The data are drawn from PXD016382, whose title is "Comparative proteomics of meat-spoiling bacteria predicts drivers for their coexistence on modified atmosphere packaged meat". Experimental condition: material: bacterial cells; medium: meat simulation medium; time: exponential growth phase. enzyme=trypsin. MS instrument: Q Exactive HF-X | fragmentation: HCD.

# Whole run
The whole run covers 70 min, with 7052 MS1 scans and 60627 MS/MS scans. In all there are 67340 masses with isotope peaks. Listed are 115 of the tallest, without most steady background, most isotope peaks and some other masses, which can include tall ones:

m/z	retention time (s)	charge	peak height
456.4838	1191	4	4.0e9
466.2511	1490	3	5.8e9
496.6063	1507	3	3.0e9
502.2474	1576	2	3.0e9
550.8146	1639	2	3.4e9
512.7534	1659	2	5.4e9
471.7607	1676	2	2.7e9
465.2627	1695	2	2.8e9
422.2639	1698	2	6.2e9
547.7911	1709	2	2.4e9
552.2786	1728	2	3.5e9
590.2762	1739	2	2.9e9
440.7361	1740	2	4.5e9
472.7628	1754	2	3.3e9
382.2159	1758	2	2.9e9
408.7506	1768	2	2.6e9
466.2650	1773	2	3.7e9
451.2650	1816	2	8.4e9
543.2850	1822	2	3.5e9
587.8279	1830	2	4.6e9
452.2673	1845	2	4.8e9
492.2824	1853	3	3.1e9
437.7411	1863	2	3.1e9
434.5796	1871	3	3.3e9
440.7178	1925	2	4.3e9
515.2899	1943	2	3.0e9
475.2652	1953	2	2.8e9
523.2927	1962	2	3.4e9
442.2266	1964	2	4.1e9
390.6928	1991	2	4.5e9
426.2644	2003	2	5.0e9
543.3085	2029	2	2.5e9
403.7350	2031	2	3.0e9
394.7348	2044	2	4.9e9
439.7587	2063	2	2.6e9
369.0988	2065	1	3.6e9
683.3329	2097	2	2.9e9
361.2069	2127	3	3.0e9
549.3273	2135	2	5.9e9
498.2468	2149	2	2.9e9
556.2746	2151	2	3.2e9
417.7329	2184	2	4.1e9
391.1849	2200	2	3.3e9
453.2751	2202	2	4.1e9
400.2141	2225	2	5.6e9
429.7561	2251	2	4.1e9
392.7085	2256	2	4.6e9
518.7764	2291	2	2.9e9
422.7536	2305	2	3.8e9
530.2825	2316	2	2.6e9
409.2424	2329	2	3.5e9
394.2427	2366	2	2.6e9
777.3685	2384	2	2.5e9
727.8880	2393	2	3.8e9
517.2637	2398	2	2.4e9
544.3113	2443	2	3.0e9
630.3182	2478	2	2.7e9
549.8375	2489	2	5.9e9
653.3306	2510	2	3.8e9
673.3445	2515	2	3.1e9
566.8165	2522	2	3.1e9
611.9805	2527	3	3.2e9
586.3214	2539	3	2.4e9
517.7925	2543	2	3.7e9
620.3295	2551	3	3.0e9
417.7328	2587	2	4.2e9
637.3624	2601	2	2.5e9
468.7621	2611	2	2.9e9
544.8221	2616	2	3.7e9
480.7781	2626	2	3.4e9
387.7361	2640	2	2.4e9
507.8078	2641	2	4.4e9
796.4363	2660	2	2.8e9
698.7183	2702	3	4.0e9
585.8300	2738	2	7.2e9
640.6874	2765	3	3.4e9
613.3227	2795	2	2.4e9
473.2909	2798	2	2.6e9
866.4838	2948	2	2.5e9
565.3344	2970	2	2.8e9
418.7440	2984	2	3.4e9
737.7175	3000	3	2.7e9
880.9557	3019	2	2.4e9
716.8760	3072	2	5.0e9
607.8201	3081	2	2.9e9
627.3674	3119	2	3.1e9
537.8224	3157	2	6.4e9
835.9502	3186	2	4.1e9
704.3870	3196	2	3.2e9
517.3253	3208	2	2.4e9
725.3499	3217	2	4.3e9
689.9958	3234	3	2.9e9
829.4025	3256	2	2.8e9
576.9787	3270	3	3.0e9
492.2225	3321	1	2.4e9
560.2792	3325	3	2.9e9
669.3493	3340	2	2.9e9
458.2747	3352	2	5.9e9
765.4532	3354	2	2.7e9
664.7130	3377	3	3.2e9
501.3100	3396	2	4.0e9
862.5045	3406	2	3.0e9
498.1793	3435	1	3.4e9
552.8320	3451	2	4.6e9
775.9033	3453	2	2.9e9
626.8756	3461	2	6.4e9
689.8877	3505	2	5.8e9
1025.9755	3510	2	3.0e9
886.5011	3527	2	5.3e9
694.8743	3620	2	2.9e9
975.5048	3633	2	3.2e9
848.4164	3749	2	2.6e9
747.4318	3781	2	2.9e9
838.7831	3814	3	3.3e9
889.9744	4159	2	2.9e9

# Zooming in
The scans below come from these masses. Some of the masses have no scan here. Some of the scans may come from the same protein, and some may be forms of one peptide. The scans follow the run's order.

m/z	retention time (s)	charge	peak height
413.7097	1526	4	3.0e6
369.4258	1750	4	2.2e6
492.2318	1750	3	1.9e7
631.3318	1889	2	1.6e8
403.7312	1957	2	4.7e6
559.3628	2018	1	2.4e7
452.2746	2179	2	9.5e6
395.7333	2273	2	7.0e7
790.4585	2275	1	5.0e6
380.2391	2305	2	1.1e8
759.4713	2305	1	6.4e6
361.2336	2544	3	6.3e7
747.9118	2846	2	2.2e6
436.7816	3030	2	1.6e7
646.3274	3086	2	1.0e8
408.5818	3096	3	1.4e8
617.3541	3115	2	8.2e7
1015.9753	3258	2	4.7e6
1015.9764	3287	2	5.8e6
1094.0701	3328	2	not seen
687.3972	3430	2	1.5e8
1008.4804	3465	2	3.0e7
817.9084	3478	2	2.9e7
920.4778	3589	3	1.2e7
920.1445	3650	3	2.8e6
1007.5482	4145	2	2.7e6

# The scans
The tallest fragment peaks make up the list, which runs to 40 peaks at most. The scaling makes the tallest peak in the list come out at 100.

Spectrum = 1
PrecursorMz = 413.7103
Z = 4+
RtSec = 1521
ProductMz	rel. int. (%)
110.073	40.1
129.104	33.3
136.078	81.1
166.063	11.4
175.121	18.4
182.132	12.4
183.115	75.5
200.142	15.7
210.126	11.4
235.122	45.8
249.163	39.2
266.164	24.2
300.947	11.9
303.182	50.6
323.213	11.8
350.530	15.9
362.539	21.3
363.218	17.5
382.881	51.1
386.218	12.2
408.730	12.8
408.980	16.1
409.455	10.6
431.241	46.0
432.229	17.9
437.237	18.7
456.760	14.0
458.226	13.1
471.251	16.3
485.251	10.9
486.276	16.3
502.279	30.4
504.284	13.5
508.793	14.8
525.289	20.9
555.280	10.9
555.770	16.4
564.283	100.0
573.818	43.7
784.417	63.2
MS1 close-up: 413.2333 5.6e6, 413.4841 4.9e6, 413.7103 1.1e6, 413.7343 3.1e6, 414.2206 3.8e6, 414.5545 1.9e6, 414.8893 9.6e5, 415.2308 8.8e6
Matched peaks: no ion series assigned
Match: unidentified

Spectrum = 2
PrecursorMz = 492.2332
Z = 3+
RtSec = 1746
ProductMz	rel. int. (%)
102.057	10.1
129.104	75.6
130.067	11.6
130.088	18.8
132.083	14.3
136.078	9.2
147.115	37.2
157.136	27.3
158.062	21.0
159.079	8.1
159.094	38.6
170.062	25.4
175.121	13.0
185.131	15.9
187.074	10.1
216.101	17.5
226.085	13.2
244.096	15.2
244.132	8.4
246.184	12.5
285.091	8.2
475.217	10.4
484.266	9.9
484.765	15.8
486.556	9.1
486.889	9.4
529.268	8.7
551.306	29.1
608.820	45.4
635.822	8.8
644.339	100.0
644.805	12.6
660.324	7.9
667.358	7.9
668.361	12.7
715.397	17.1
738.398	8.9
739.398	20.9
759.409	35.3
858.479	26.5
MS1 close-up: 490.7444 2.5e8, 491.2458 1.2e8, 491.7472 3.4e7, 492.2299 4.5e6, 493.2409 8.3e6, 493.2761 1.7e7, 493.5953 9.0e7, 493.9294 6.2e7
Matched peaks: 130.09 -> y(1)-NH3; 147.12 -> y(1); 159.09 -> imm. W; 486.56 -> precursor-NH3 3+; 486.89 -> precursor-NH3 3+ iso1; 644.81 -> y(11) 2+
Match: WDAVEKDDHTMK
Match probability: 60%
Alternative assignments: something unlisted (40%)

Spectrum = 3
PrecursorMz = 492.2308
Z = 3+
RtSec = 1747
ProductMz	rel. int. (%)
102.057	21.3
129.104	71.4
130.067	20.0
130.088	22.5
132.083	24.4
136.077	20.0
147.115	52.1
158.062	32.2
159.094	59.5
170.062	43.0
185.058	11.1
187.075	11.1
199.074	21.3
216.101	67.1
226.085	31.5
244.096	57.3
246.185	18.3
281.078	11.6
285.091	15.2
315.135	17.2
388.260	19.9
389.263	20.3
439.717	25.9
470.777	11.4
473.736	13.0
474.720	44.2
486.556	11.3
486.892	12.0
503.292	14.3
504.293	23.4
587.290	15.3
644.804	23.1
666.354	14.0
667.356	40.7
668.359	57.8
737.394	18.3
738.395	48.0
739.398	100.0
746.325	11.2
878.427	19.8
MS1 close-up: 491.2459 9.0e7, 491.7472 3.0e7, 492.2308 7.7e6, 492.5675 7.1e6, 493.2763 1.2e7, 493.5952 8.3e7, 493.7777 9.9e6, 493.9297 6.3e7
Matched peaks: 130.09 -> y(1)-NH3; 147.12 -> y(1); 159.09 -> imm. W; 486.56 -> precursor-NH3 3+; 486.89 -> precursor-NH3 3+ iso1; 587.29 -> y(10) 2+; 644.80 -> y(11) 2+; 746.33 -> y(6)
Match: WDAVEKDDHTMK
Match probability: 90%

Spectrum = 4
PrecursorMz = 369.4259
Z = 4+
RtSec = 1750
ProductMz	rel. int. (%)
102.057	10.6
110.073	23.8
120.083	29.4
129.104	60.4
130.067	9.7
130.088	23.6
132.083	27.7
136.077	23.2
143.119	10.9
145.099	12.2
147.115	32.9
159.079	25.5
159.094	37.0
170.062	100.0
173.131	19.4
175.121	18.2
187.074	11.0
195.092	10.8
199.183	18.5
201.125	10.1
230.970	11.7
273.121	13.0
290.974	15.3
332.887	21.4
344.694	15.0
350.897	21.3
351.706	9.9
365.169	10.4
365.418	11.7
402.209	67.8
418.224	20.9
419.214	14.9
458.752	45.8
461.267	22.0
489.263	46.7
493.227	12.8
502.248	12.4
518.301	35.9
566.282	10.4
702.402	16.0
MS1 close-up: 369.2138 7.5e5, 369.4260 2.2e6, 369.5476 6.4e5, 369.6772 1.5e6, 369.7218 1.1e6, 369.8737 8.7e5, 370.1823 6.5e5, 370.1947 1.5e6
Matched peaks: 102.06 -> imm. E; 110.07 -> imm. H; 130.09 -> y(1)-NH3; 147.12 -> y(1); 159.09 -> imm. W; 365.17 -> precursor-NH3 4+; 365.42 -> precursor-NH3 4+ iso1; 493.23 -> y(8)-H2O 2+
Match: WDAVEKDDHTMK
Match probability: 60%
Alternative assignments: something unlisted (40%)

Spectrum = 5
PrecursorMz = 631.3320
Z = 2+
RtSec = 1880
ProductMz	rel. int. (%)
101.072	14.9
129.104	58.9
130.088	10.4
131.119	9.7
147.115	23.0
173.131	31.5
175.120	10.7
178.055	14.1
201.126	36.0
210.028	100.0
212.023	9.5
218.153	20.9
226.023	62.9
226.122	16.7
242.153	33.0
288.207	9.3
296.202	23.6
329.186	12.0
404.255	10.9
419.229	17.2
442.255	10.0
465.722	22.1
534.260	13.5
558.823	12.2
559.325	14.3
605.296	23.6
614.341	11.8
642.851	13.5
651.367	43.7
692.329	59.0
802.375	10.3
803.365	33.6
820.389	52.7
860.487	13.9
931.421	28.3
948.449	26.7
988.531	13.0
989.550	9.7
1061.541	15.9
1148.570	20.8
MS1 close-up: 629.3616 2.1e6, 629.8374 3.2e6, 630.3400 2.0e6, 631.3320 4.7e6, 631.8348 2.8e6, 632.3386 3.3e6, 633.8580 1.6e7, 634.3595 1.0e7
Matched peaks: 101.07 -> imm. Q; 129.10 -> y(1)-H2O; 130.09 -> y(1)-NH3; 147.12 -> y(1); 173.13 -> a(2); 201.13 -> b(2); 218.15 -> y(2); 242.15 -> int(LQ); 296.20 -> b(3)-H2O; 329.19 -> int(SLQ); 419.23 -> y(4); 465.72 -> y(9)-H2O 2+; 534.26 -> y(5); 605.30 -> y(6); 692.33 -> y(7); 802.38 -> y(8)-H2O; 803.37 -> y(8)-NH3; 820.39 -> y(8); 931.42 -> y(9)-NH3; 948.45 -> y(9); 1061.54 -> y(10); 1148.57 -> y(11)
Match: ISLQQSADNSAK
Match probability: 99%

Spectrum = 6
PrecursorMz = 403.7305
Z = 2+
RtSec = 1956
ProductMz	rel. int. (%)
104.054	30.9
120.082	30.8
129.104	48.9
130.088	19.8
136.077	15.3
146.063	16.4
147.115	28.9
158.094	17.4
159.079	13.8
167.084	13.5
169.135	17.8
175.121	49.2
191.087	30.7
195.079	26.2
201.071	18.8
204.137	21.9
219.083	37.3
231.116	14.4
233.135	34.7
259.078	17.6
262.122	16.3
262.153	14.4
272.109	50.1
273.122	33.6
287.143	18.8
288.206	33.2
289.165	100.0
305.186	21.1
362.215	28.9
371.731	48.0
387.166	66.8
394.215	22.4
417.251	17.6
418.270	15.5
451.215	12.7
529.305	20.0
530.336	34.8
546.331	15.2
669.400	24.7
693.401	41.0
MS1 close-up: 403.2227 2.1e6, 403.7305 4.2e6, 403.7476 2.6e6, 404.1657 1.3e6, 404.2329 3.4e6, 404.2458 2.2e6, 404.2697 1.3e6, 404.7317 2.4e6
Matched peaks: 104.05 -> imm. M; 129.10 -> y(1)-H2O; 130.09 -> y(1)-NH3; 147.12 -> y(1); 204.14 -> y(2); 233.14 -> a(2); 305.19 -> y(3); 371.73 -> precursor-CH4SO 2+; 418.27 -> y(4); 529.31 -> y(5)-NH3; 546.33 -> y(5)
Match: M[Oxidation]LQLTGK
Match probability: 99%

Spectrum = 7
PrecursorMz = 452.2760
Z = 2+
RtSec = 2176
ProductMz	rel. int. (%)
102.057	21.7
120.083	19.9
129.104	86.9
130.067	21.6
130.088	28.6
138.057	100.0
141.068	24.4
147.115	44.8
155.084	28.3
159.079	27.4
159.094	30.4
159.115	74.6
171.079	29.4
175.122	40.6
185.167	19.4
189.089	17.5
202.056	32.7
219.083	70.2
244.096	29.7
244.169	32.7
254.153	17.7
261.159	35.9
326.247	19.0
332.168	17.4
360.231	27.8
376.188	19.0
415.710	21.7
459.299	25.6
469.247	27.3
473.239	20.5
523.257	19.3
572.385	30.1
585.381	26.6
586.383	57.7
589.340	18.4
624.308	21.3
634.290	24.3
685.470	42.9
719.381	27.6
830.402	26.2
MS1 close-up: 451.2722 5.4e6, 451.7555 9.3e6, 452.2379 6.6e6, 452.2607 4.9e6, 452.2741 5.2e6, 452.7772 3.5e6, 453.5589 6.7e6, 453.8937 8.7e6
Matched peaks: 129.10 -> y(1)-H2O; 130.09 -> y(1)-NH3; 147.12 -> y(1); 155.08 -> b(2)-CH4SO; 219.08 -> b(2); 261.16 -> y(2); 326.25 -> int(IIV); 332.17 -> b(3); 360.23 -> y(3); 459.30 -> y(4); 572.39 -> y(5); 685.47 -> y(6)
Match: AM[Oxidation]IIVVNK
Match probability: 99%

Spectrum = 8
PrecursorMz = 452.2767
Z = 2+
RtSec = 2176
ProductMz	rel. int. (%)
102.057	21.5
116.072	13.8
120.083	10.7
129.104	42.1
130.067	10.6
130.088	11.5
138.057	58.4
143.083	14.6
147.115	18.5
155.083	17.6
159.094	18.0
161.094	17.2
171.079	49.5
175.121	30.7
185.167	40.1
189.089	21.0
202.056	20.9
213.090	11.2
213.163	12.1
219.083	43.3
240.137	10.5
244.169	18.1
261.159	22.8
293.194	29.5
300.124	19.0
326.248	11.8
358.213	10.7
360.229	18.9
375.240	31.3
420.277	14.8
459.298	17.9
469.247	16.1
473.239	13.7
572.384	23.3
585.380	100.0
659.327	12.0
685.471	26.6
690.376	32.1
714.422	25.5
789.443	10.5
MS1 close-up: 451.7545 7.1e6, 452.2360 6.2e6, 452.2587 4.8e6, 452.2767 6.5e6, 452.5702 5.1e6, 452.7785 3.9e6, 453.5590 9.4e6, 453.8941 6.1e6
The same precursor as scan 7 and at about the same time. Recurring here: scan 7's b(2), y(1), y(2), y(3), y(4), y(5) and y(6).
Matched peaks: 129.10 -> y(1)-H2O; 130.09 -> y(1)-NH3; 147.12 -> y(1); 155.08 -> b(2)-CH4SO; 219.08 -> b(2); 261.16 -> y(2); 360.23 -> y(3); 420.28 -> precursor-CH4SO 2+; 459.30 -> y(4); 572.38 -> y(5); 685.47 -> y(6)
Match: AM[Oxidation]IIVVNK
Match probability: 99%

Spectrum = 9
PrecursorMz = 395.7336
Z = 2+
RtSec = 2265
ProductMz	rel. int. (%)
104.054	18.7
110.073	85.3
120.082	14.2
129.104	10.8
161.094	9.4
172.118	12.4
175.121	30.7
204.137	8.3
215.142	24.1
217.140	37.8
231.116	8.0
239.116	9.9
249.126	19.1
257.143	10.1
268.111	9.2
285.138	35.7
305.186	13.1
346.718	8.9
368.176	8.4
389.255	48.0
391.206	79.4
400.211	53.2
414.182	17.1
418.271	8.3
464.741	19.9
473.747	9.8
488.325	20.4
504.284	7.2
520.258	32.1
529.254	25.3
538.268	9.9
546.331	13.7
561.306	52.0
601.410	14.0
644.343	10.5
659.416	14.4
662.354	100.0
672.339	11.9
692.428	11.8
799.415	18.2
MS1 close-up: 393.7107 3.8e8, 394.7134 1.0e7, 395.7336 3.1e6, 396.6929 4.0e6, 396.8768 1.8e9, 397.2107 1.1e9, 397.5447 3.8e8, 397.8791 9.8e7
Compared with scan 6, this peptide measures about 15.99 Da lighter. Shared peaks include that scan's y(2), y(3), y(4) and y(5).
Matched peaks: 104.05 -> imm. M; 129.10 -> y(1)-H2O; 204.14 -> y(2); 217.14 -> a(2); 305.19 -> y(3); 418.27 -> y(4); 546.33 -> y(5); 659.42 -> y(6)
Match: MLQLTGK
Match probability: 90%

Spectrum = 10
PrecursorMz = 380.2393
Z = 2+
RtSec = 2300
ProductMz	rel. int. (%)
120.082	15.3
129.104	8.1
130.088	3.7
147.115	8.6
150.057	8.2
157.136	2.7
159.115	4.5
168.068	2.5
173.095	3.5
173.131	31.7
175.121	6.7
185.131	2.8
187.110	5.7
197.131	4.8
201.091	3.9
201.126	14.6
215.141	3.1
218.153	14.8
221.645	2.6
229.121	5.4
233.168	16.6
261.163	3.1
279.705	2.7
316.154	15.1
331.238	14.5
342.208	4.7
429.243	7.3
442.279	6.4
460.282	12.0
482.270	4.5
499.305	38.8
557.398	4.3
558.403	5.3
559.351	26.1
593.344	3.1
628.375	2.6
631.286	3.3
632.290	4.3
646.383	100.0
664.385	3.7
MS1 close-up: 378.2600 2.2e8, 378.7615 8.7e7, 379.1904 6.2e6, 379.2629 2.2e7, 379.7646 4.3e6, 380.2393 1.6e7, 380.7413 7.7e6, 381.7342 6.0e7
Matched peaks: 129.10 -> y(1)-H2O; 130.09 -> y(1)-NH3; 147.12 -> y(1); 157.14 -> int(LA-CO); 159.12 -> int(SV-CO); 173.13 -> a(2); 185.13 -> int(LA); 187.11 -> int(SV); 201.13 -> b(2); 218.15 -> y(2); 229.12 -> int(VE); 316.15 -> int(SVE); 331.24 -> y(3); 342.21 -> int(VEL); 429.24 -> b(4); 460.28 -> y(4); 559.35 -> y(5); 628.38 -> y(6)-H2O; 646.38 -> y(6)
Match: ISVELAK
Match probability: 95%

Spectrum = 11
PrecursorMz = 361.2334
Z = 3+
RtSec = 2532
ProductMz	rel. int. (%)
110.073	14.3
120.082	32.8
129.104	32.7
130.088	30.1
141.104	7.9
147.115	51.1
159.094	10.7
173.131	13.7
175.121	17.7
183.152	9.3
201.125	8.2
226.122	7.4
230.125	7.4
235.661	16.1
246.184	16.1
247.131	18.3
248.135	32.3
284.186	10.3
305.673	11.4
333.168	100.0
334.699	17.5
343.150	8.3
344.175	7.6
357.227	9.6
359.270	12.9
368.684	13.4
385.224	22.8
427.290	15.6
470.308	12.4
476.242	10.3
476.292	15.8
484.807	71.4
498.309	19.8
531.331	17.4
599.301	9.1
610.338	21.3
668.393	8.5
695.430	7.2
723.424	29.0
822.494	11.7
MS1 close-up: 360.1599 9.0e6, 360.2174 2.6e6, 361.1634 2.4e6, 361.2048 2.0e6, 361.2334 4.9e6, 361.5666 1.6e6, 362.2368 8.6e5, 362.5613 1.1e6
Matched peaks: 129.10 -> y(1)-H2O; 130.09 -> y(1)-NH3; 147.12 -> y(1); 201.13 -> a(2); 246.18 -> y(2); 357.23 -> a(3); 359.27 -> y(3); 385.22 -> b(3); 427.29 -> y(7) 2+; 470.31 -> y(4)-NH3; 476.29 -> y(8)-NH3 2+; 484.81 -> y(8) 2+; 498.31 -> b(4); 695.43 -> a(6); 723.42 -> b(6)
Match: LDRLPQLVK
Match probability: 99%

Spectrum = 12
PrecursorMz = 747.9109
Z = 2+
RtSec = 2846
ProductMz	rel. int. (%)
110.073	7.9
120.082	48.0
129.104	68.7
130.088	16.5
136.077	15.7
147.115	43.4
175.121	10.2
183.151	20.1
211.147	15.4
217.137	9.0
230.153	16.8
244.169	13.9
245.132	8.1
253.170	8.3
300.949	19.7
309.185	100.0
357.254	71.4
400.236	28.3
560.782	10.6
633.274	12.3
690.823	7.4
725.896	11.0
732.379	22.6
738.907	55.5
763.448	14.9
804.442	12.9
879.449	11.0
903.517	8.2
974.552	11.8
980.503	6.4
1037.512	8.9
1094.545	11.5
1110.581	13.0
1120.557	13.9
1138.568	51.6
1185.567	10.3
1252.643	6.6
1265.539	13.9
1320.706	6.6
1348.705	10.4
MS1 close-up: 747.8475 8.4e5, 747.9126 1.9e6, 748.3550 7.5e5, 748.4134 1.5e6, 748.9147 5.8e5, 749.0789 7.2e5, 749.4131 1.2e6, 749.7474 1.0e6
Matched peaks: 120.08 -> imm. F; 129.10 -> y(1)-H2O; 130.09 -> y(1)-NH3; 147.12 -> y(1); 183.15 -> int(PI-CO); 211.15 -> int(PI); 253.17 -> b(2)-NH3; 357.25 -> y(3); 560.78 -> b(10)-H2O 2+; 732.38 -> b(6); 738.91 -> precursor-H2O 2+; 763.45 -> y(7); 879.45 -> b(7); 980.50 -> b(8); 1037.51 -> b(9); 1110.58 -> a(10); 1120.56 -> b(10)-H2O; 1138.57 -> b(10); 1320.71 -> a(12); 1348.71 -> b(12)
Match: IREAFDFTGTPIK
Match probability: 99%
Likely co-fragmented peptide: AAVDYAVQYIPQR (2+), giving 175.12 -> y(1); 400.24 -> y(3); 804.44 -> y(6); 903.52 -> y(7); 974.55 -> y(8); 1252.64 -> y(10)

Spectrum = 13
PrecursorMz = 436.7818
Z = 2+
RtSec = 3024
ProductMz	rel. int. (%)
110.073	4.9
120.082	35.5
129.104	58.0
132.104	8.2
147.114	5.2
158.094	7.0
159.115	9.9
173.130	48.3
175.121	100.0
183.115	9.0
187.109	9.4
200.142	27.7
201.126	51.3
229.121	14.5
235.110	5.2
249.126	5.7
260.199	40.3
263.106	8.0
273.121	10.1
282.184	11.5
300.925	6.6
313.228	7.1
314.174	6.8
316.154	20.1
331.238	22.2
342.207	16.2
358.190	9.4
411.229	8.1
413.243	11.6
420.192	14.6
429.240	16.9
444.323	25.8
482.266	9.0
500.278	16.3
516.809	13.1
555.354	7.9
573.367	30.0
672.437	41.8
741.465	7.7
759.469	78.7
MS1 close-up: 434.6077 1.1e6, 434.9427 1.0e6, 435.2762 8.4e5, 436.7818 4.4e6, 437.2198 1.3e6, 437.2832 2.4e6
Relative to scan 10, the neutral mass is about 113.08 Da heavier. Shared peaks include that scan's b(2) and b(4). Shifted by that mass: that scan's y(1) to 260.20 (y(2) here), y(2) to 331.24 (y(3) here), y(3) to 444.32 (y(4) here), y(4) to 573.37 (y(5) here), y(5) to 672.44 (y(6) here).
Matched peaks: 132.10 -> y(1); 159.12 -> int(SV-CO); 173.13 -> a(2); 183.12 -> b(2)-H2O; 187.11 -> int(SV); 200.14 -> int(AK); 201.13 -> b(2); 229.12 -> int(VE); 260.20 -> y(2); 282.18 -> b(3)-H2O; 313.23 -> y(3)-H2O; 314.17 -> int(ELA); 316.15 -> int(SVE); 331.24 -> y(3); 342.21 -> int(VEL); 411.23 -> b(4)-H2O; 413.24 -> int(VELA); 429.24 -> b(4); 444.32 -> y(4); 555.35 -> y(5)-H2O; 573.37 -> y(5); 672.44 -> y(6); 741.47 -> b(7); 759.47 -> y(7)
Match: ISVELAKI
Match probability: 99%

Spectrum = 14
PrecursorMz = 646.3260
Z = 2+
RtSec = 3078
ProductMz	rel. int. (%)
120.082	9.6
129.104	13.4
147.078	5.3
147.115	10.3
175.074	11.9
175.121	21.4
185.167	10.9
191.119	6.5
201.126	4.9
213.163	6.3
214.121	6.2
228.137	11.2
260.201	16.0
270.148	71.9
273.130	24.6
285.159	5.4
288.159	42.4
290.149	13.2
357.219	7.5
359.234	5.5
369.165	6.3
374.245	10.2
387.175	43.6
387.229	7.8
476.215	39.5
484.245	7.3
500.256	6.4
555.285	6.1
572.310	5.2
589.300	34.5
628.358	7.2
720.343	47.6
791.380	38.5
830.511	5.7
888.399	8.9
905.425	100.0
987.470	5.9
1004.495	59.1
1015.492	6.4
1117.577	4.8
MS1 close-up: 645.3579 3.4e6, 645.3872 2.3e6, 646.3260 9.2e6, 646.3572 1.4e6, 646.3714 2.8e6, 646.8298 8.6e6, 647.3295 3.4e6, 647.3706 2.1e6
Matched peaks: 147.08 -> a(2); 175.07 -> b(2); 175.12 -> y(1); 185.17 -> int(IV-CO); 201.13 -> int(SI); 213.16 -> int(IV); 214.12 -> int(VN); 270.15 -> b(3)-H2O; 285.16 -> int(VNA); 288.16 -> b(3); 290.15 -> y(2); 359.23 -> a(4); 387.23 -> b(4); 476.22 -> y(4); 484.25 -> b(5)-NH3; 555.29 -> b(6)-NH3; 572.31 -> b(6); 589.30 -> y(5); 720.34 -> y(6); 791.38 -> y(7); 888.40 -> y(8)-NH3; 905.43 -> y(8); 987.47 -> y(9)-NH3; 1004.50 -> y(9); 1117.58 -> y(10)
Match: SSIVNAMLGEDR
Match probability: 99%

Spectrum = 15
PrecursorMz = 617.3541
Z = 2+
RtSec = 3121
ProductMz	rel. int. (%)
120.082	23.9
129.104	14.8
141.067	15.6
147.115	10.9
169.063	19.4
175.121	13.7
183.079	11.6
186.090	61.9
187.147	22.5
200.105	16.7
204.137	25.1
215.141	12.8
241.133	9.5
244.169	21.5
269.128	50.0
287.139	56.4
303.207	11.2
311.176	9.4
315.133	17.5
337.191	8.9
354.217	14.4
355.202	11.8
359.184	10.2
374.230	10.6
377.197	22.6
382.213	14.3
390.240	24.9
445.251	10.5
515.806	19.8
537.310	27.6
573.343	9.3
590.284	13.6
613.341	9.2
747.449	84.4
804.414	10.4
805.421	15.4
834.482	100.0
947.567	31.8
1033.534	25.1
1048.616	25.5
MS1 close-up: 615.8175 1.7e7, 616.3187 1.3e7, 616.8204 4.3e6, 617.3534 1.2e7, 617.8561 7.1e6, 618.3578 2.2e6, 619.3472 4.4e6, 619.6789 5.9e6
Matched peaks: 120.08 -> imm. F; 129.10 -> y(1)-H2O; 147.12 -> y(1); 169.06 -> b(2)-NH3; 186.09 -> b(2); 187.15 -> int(TL-CO); 204.14 -> y(2); 215.14 -> int(TL); 269.13 -> b(3)-H2O; 287.14 -> b(3); 303.21 -> y(3); 374.23 -> y(7) 2+; 382.21 -> b(4)-H2O; 390.24 -> y(4); 445.25 -> int(SPIF); 515.81 -> y(10)-H2O 2+; 537.31 -> y(5); 747.45 -> y(7); 834.48 -> y(8); 947.57 -> y(9); 1048.62 -> y(10)
Match: ANTLSPIFSVGK
Match probability: 99%

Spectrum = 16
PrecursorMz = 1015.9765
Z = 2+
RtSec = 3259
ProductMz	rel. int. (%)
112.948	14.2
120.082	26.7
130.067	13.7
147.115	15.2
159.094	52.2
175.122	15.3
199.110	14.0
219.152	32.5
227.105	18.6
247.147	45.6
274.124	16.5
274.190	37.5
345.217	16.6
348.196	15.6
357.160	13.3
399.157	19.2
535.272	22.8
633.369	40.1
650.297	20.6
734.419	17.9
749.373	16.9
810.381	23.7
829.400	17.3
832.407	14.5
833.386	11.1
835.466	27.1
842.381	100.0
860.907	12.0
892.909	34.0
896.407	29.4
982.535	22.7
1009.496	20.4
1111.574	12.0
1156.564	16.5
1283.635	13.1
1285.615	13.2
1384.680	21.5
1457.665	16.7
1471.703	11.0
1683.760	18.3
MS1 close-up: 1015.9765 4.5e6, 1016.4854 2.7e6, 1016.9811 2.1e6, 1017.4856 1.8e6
Matched peaks: 120.08 -> imm. F; 175.12 -> y(1); 199.11 -> int(TP); 219.15 -> a(2); 227.11 -> int(PE); 247.15 -> b(2); 348.20 -> b(3); 399.16 -> int(PEGD); 535.27 -> y(5); 650.30 -> y(6); 749.37 -> y(7); 810.38 -> y(15)-CH4SO 2+; 832.41 -> y(8)-CH4SO; 833.39 -> y(15)-H2O 2+; 842.38 -> y(15) 2+; 860.91 -> y(16)-CH4SO 2+; 892.91 -> y(16) 2+; 896.41 -> y(8); 1009.50 -> y(9); 1156.56 -> y(10); 1285.62 -> y(11); 1457.67 -> y(13); 1683.76 -> y(15)
Match: FVTPEGDEFIM[Oxidation]VDTAGMR
Match probability: 99%

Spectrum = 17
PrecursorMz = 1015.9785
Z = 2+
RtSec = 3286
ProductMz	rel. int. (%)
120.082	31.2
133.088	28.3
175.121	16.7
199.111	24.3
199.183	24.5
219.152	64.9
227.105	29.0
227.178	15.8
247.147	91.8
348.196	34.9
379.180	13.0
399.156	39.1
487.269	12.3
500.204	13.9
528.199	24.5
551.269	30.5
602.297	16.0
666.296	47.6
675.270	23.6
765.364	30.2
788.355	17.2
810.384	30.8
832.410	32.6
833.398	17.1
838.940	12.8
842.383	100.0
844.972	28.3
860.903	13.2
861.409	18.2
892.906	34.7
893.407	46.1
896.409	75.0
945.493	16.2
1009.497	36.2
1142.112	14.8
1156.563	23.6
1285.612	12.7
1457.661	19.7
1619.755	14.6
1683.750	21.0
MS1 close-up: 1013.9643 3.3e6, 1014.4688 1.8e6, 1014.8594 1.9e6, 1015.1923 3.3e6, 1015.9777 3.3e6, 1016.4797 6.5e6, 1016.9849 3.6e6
The same precursor as scan 16 and at about the same time. A modification may sit on another residue here, which would move the fragments between the two sites. Shared peaks include that scan's y(8), y(9), y(10), y(11), y(13), y(15), y(15) 2+ and y(16) 2+.
Matched peaks: 120.08 -> imm. F; 175.12 -> y(1); 199.11 -> int(TP); 219.15 -> a(2); 227.11 -> int(PE); 247.15 -> b(2); 348.20 -> b(3); 379.18 -> y(3); 399.16 -> int(PEGD); 487.27 -> y(5)-CH4SO; 528.20 -> int(PEGDE); 551.27 -> y(5); 602.30 -> y(6)-CH4SO; 666.30 -> y(6); 675.27 -> int(PEGDEF); 765.36 -> y(7); 810.38 -> y(15)-CH4SO 2+; 832.41 -> y(8)-CH4SO; 842.38 -> y(15) 2+; 860.90 -> y(16)-CH4SO 2+; 861.41 -> y(16)-CH4SO 2+ iso1; 892.91 -> y(16) 2+; 893.41 -> y(16) 2+ iso1; 896.41 -> y(8); 945.49 -> y(9)-CH4SO; 1009.50 -> y(9); 1156.56 -> y(10); 1285.61 -> y(11); 1457.66 -> y(13); 1619.76 -> y(15)-CH4SO; 1683.75 -> y(15)
Match: FVTPEGDEFIMVDTAGM[Oxidation]R
Match probability: 99%

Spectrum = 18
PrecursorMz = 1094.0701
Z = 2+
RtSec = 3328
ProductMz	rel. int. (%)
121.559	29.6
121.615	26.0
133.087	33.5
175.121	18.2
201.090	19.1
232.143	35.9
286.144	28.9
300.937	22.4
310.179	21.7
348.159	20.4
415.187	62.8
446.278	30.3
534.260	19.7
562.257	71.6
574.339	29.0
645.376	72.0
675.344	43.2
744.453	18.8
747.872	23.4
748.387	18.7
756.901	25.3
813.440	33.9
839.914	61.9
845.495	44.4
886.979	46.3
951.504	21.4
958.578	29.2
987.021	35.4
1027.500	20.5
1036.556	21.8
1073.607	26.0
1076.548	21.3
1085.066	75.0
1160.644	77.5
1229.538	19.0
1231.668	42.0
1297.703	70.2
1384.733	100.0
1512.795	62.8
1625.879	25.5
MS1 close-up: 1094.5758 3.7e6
Matched peaks: 175.12 -> y(1); 201.09 -> int(AE); 232.14 -> y(2); 286.14 -> b(3); 348.16 -> int(AEF); 415.19 -> b(4); 446.28 -> y(4); 534.26 -> a(5); 562.26 -> b(5); 574.34 -> y(5); 645.38 -> y(6); 675.34 -> b(6); 748.39 -> y(14)-NH3 2+; 756.90 -> y(14) 2+; 813.44 -> y(15) 2+; 845.50 -> y(8); 886.98 -> y(16) 2+; 951.50 -> y(17) 2+; 958.58 -> y(9); 987.02 -> y(18) 2+; 1027.50 -> b(9); 1036.56 -> y(19) 2+; 1073.61 -> y(10); 1085.07 -> precursor-H2O 2+; 1160.64 -> y(11); 1297.70 -> y(12); 1384.73 -> y(13); 1512.80 -> y(14); 1625.88 -> y(15)
Match: DVAEFIQSHSDITVAQTIGR
Match probability: 99%

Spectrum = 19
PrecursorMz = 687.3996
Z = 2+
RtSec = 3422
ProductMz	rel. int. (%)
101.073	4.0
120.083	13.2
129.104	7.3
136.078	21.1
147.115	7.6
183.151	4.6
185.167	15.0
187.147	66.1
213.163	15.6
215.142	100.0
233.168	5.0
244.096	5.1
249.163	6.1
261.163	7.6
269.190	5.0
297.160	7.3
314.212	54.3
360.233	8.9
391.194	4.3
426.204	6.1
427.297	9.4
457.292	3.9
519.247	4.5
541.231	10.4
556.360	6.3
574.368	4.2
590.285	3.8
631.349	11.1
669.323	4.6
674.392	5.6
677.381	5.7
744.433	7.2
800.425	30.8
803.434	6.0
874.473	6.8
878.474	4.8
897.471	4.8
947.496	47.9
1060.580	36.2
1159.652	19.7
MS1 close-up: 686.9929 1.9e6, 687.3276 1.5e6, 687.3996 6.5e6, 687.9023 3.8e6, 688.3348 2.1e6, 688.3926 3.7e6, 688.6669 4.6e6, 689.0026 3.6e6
Matched peaks: 101.07 -> imm. Q; 120.08 -> imm. F; 129.10 -> y(1)-H2O; 147.12 -> y(1); 185.17 -> int(LV-CO); 187.15 -> a(2); 213.16 -> int(LV); 215.14 -> b(2); 233.17 -> int(LF-CO); 261.16 -> int(LF); 297.16 -> int(PAQ); 314.21 -> b(3); 360.23 -> int(VLF); 426.20 -> int(PAQE); 427.30 -> b(4); 519.25 -> y(4); 541.23 -> int(PAQED); 556.36 -> b(5)-H2O; 574.37 -> b(5); 590.29 -> y(5); 669.32 -> y(6)-H2O; 800.43 -> y(7); 947.50 -> y(8); 1060.58 -> y(9); 1159.65 -> y(10)
Match: TLVLFLPAQEDK
Match probability: 99%

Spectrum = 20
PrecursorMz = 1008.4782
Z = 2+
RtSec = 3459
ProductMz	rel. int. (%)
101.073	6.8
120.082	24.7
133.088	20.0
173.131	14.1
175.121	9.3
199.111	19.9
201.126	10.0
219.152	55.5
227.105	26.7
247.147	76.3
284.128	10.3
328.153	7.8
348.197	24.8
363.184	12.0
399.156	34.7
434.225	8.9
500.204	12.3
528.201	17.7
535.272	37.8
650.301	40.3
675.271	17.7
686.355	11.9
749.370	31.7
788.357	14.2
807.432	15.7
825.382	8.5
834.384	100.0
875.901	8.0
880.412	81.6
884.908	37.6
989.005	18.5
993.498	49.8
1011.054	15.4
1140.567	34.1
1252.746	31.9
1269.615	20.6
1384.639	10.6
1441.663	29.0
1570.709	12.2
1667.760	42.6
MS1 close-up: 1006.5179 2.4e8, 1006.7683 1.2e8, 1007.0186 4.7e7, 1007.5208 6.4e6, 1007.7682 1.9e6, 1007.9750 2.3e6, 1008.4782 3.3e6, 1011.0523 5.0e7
Matched peaks: 120.08 -> imm. F; 173.13 -> int(VT-CO); 175.12 -> y(1); 199.11 -> int(TP); 201.13 -> int(VT); 219.15 -> a(2); 227.11 -> int(PE); 247.15 -> b(2); 284.13 -> int(PEG); 328.15 -> int(TPE); 348.20 -> b(3); 363.18 -> y(3); 399.16 -> int(PEGD); 434.23 -> y(4); 528.20 -> int(PEGDE); 535.27 -> y(5); 650.30 -> y(6); 675.27 -> int(PEGDEF); 749.37 -> y(7); 825.38 -> y(15)-H2O 2+; 834.38 -> y(15) 2+; 875.90 -> y(16)-H2O 2+; 880.41 -> y(8); 884.91 -> y(16) 2+; 993.50 -> y(9); 1140.57 -> y(10); 1269.62 -> y(11); 1384.64 -> y(12); 1441.66 -> y(13); 1570.71 -> y(14); 1667.76 -> y(15)
Match: FVTPEGDEFIMVDTAGMR picked at isotope +1
Match probability: 99%

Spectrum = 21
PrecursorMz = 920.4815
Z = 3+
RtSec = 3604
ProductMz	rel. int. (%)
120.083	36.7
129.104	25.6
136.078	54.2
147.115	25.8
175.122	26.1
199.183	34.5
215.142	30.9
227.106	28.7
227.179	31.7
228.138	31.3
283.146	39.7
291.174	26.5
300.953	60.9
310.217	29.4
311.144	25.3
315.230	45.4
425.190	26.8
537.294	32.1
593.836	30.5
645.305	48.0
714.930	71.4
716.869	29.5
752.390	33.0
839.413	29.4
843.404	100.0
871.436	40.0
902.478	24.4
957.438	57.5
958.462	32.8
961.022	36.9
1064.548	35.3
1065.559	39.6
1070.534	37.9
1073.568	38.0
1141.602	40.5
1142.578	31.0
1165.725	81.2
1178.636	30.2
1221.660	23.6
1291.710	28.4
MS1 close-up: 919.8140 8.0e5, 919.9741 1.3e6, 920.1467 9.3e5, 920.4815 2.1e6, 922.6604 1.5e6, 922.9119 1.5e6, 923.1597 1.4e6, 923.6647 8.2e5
Matched peaks: 175.12 -> y(1); 537.29 -> b(10) 2+; 593.84 -> b(11) 2+; 645.31 -> y(6); 716.87 -> b(13) 2+; 752.39 -> b(14) 2+; 843.40 -> y(8); 957.44 -> y(9); 1070.53 -> y(10); 1073.57 -> b(10)
Match: RISSSTLNDVIMDAIAINPTPSDNGR picked at isotope +2
Match probability: 90%

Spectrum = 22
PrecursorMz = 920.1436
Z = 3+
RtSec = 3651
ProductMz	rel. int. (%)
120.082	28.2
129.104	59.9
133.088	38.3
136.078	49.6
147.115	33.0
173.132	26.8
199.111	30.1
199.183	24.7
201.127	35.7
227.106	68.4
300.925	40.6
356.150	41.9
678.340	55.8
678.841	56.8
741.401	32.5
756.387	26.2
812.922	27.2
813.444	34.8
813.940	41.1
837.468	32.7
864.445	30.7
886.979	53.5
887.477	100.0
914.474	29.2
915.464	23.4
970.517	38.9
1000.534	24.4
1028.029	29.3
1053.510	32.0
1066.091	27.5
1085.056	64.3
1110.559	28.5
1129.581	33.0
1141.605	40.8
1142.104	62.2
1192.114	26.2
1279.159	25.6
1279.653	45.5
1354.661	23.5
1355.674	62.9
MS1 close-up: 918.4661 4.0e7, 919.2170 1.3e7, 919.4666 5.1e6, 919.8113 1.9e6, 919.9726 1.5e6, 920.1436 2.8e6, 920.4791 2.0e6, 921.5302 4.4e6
Matched peaks: 173.13 -> a(2); 201.13 -> b(2); 741.40 -> y(14) 2+; 864.45 -> y(16) 2+; 970.52 -> y(18) 2+; 1028.03 -> y(19) 2+; 1085.06 -> y(20) 2+; 1141.61 -> y(21) 2+; 1142.10 -> y(21) 2+ iso1; 1192.11 -> y(22) 2+; 1279.16 -> y(24) 2+; 1279.65 -> y(12)-H2O
Match: ISSSTLNDVIMDAIAINPTPSDNGRR picked at isotope +1
Match probability: 90%

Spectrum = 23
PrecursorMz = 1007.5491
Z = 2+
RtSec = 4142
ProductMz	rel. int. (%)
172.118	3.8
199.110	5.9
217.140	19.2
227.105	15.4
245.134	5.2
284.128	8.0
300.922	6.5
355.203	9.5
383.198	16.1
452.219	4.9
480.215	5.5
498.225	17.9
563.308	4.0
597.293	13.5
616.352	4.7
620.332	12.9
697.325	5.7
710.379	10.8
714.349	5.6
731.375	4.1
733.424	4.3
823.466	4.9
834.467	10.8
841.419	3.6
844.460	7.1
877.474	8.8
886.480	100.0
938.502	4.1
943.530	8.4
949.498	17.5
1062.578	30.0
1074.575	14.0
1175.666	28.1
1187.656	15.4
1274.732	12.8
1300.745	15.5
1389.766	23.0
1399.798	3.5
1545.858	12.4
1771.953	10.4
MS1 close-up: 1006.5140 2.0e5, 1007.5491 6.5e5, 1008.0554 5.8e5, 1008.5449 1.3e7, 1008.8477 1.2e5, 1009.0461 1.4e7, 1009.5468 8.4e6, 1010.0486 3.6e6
Matched peaks: 616.35 -> y(6); 697.33 -> b(7)-NH3; 714.35 -> b(7); 731.38 -> y(7); 844.46 -> y(8); 943.53 -> y(9); 1074.58 -> y(10); 1187.66 -> y(11); 1300.75 -> y(12)
Match: AIDNSNVILMVIDAEAGIR
Match probability: 90%

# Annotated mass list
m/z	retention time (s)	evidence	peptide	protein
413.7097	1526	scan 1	not assigned	-
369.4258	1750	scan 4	WDAVEKDDHTMK (uncertain)	der, if the peptide is right
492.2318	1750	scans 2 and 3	WDAVEKDDHTMK	der
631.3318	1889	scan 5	ISLQQSADNSAK	yhbY
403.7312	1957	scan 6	M[Oxidation]LQLTGK	yhbY
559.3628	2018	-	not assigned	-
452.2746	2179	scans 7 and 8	AM[Oxidation]IIVVNK	der
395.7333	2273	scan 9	MLQLTGK	yhbY
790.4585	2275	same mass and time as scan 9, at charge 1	MLQLTGK	yhbY
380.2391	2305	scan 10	ISVELAK	yhbY
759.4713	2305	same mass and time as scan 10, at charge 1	ISVELAK	yhbY
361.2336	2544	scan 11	LDRLPQLVK	der
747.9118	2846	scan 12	IREAFDFTGTPIK	der
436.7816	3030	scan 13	ISVELAKI	yhbY
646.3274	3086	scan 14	SSIVNAMLGEDR	der
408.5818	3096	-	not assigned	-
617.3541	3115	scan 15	ANTLSPIFSVGK	yhbY
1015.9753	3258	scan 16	FVTPEGDEFIM[Oxidation]VDTAGMR	der
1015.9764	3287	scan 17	FVTPEGDEFIMVDTAGM[Oxidation]R	der
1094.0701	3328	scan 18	DVAEFIQSHSDITVAQTIGR	yhbY
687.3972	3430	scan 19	TLVLFLPAQEDK	yhbY
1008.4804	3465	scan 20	FVTPEGDEFIMVDTAGMR picked at isotope +1	der
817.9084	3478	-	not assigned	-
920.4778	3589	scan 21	RISSSTLNDVIMDAIAINPTPSDNGR picked at isotope +2	der
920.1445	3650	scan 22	ISSSTLNDVIMDAIAINPTPSDNGRR picked at isotope +1	der
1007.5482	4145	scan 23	AIDNSNVILMVIDAEAGIR	der

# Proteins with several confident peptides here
- Scans 3, 7, 8, 11, 12, 14, 16, 17, 20, 21, 22 and 23: 9 peptides of GTPase Der (der, A0AB35G1F9). These scans cover residues 189-200, 218-235, 255-273, 289-308, 337-345, 354-380 and 418-430 of its 437 residues. Scans 2 and 4 may belong here too.
- Scans 5, 6, 9, 10, 13, 15, 18 and 19: 7 peptides of Ribosome assembly RNA-binding protein YhbY (yhbY, A0AB35FXC1). These scans cover residues 1-7, 16-27, 50-93 and 97-104 of its 104 residues.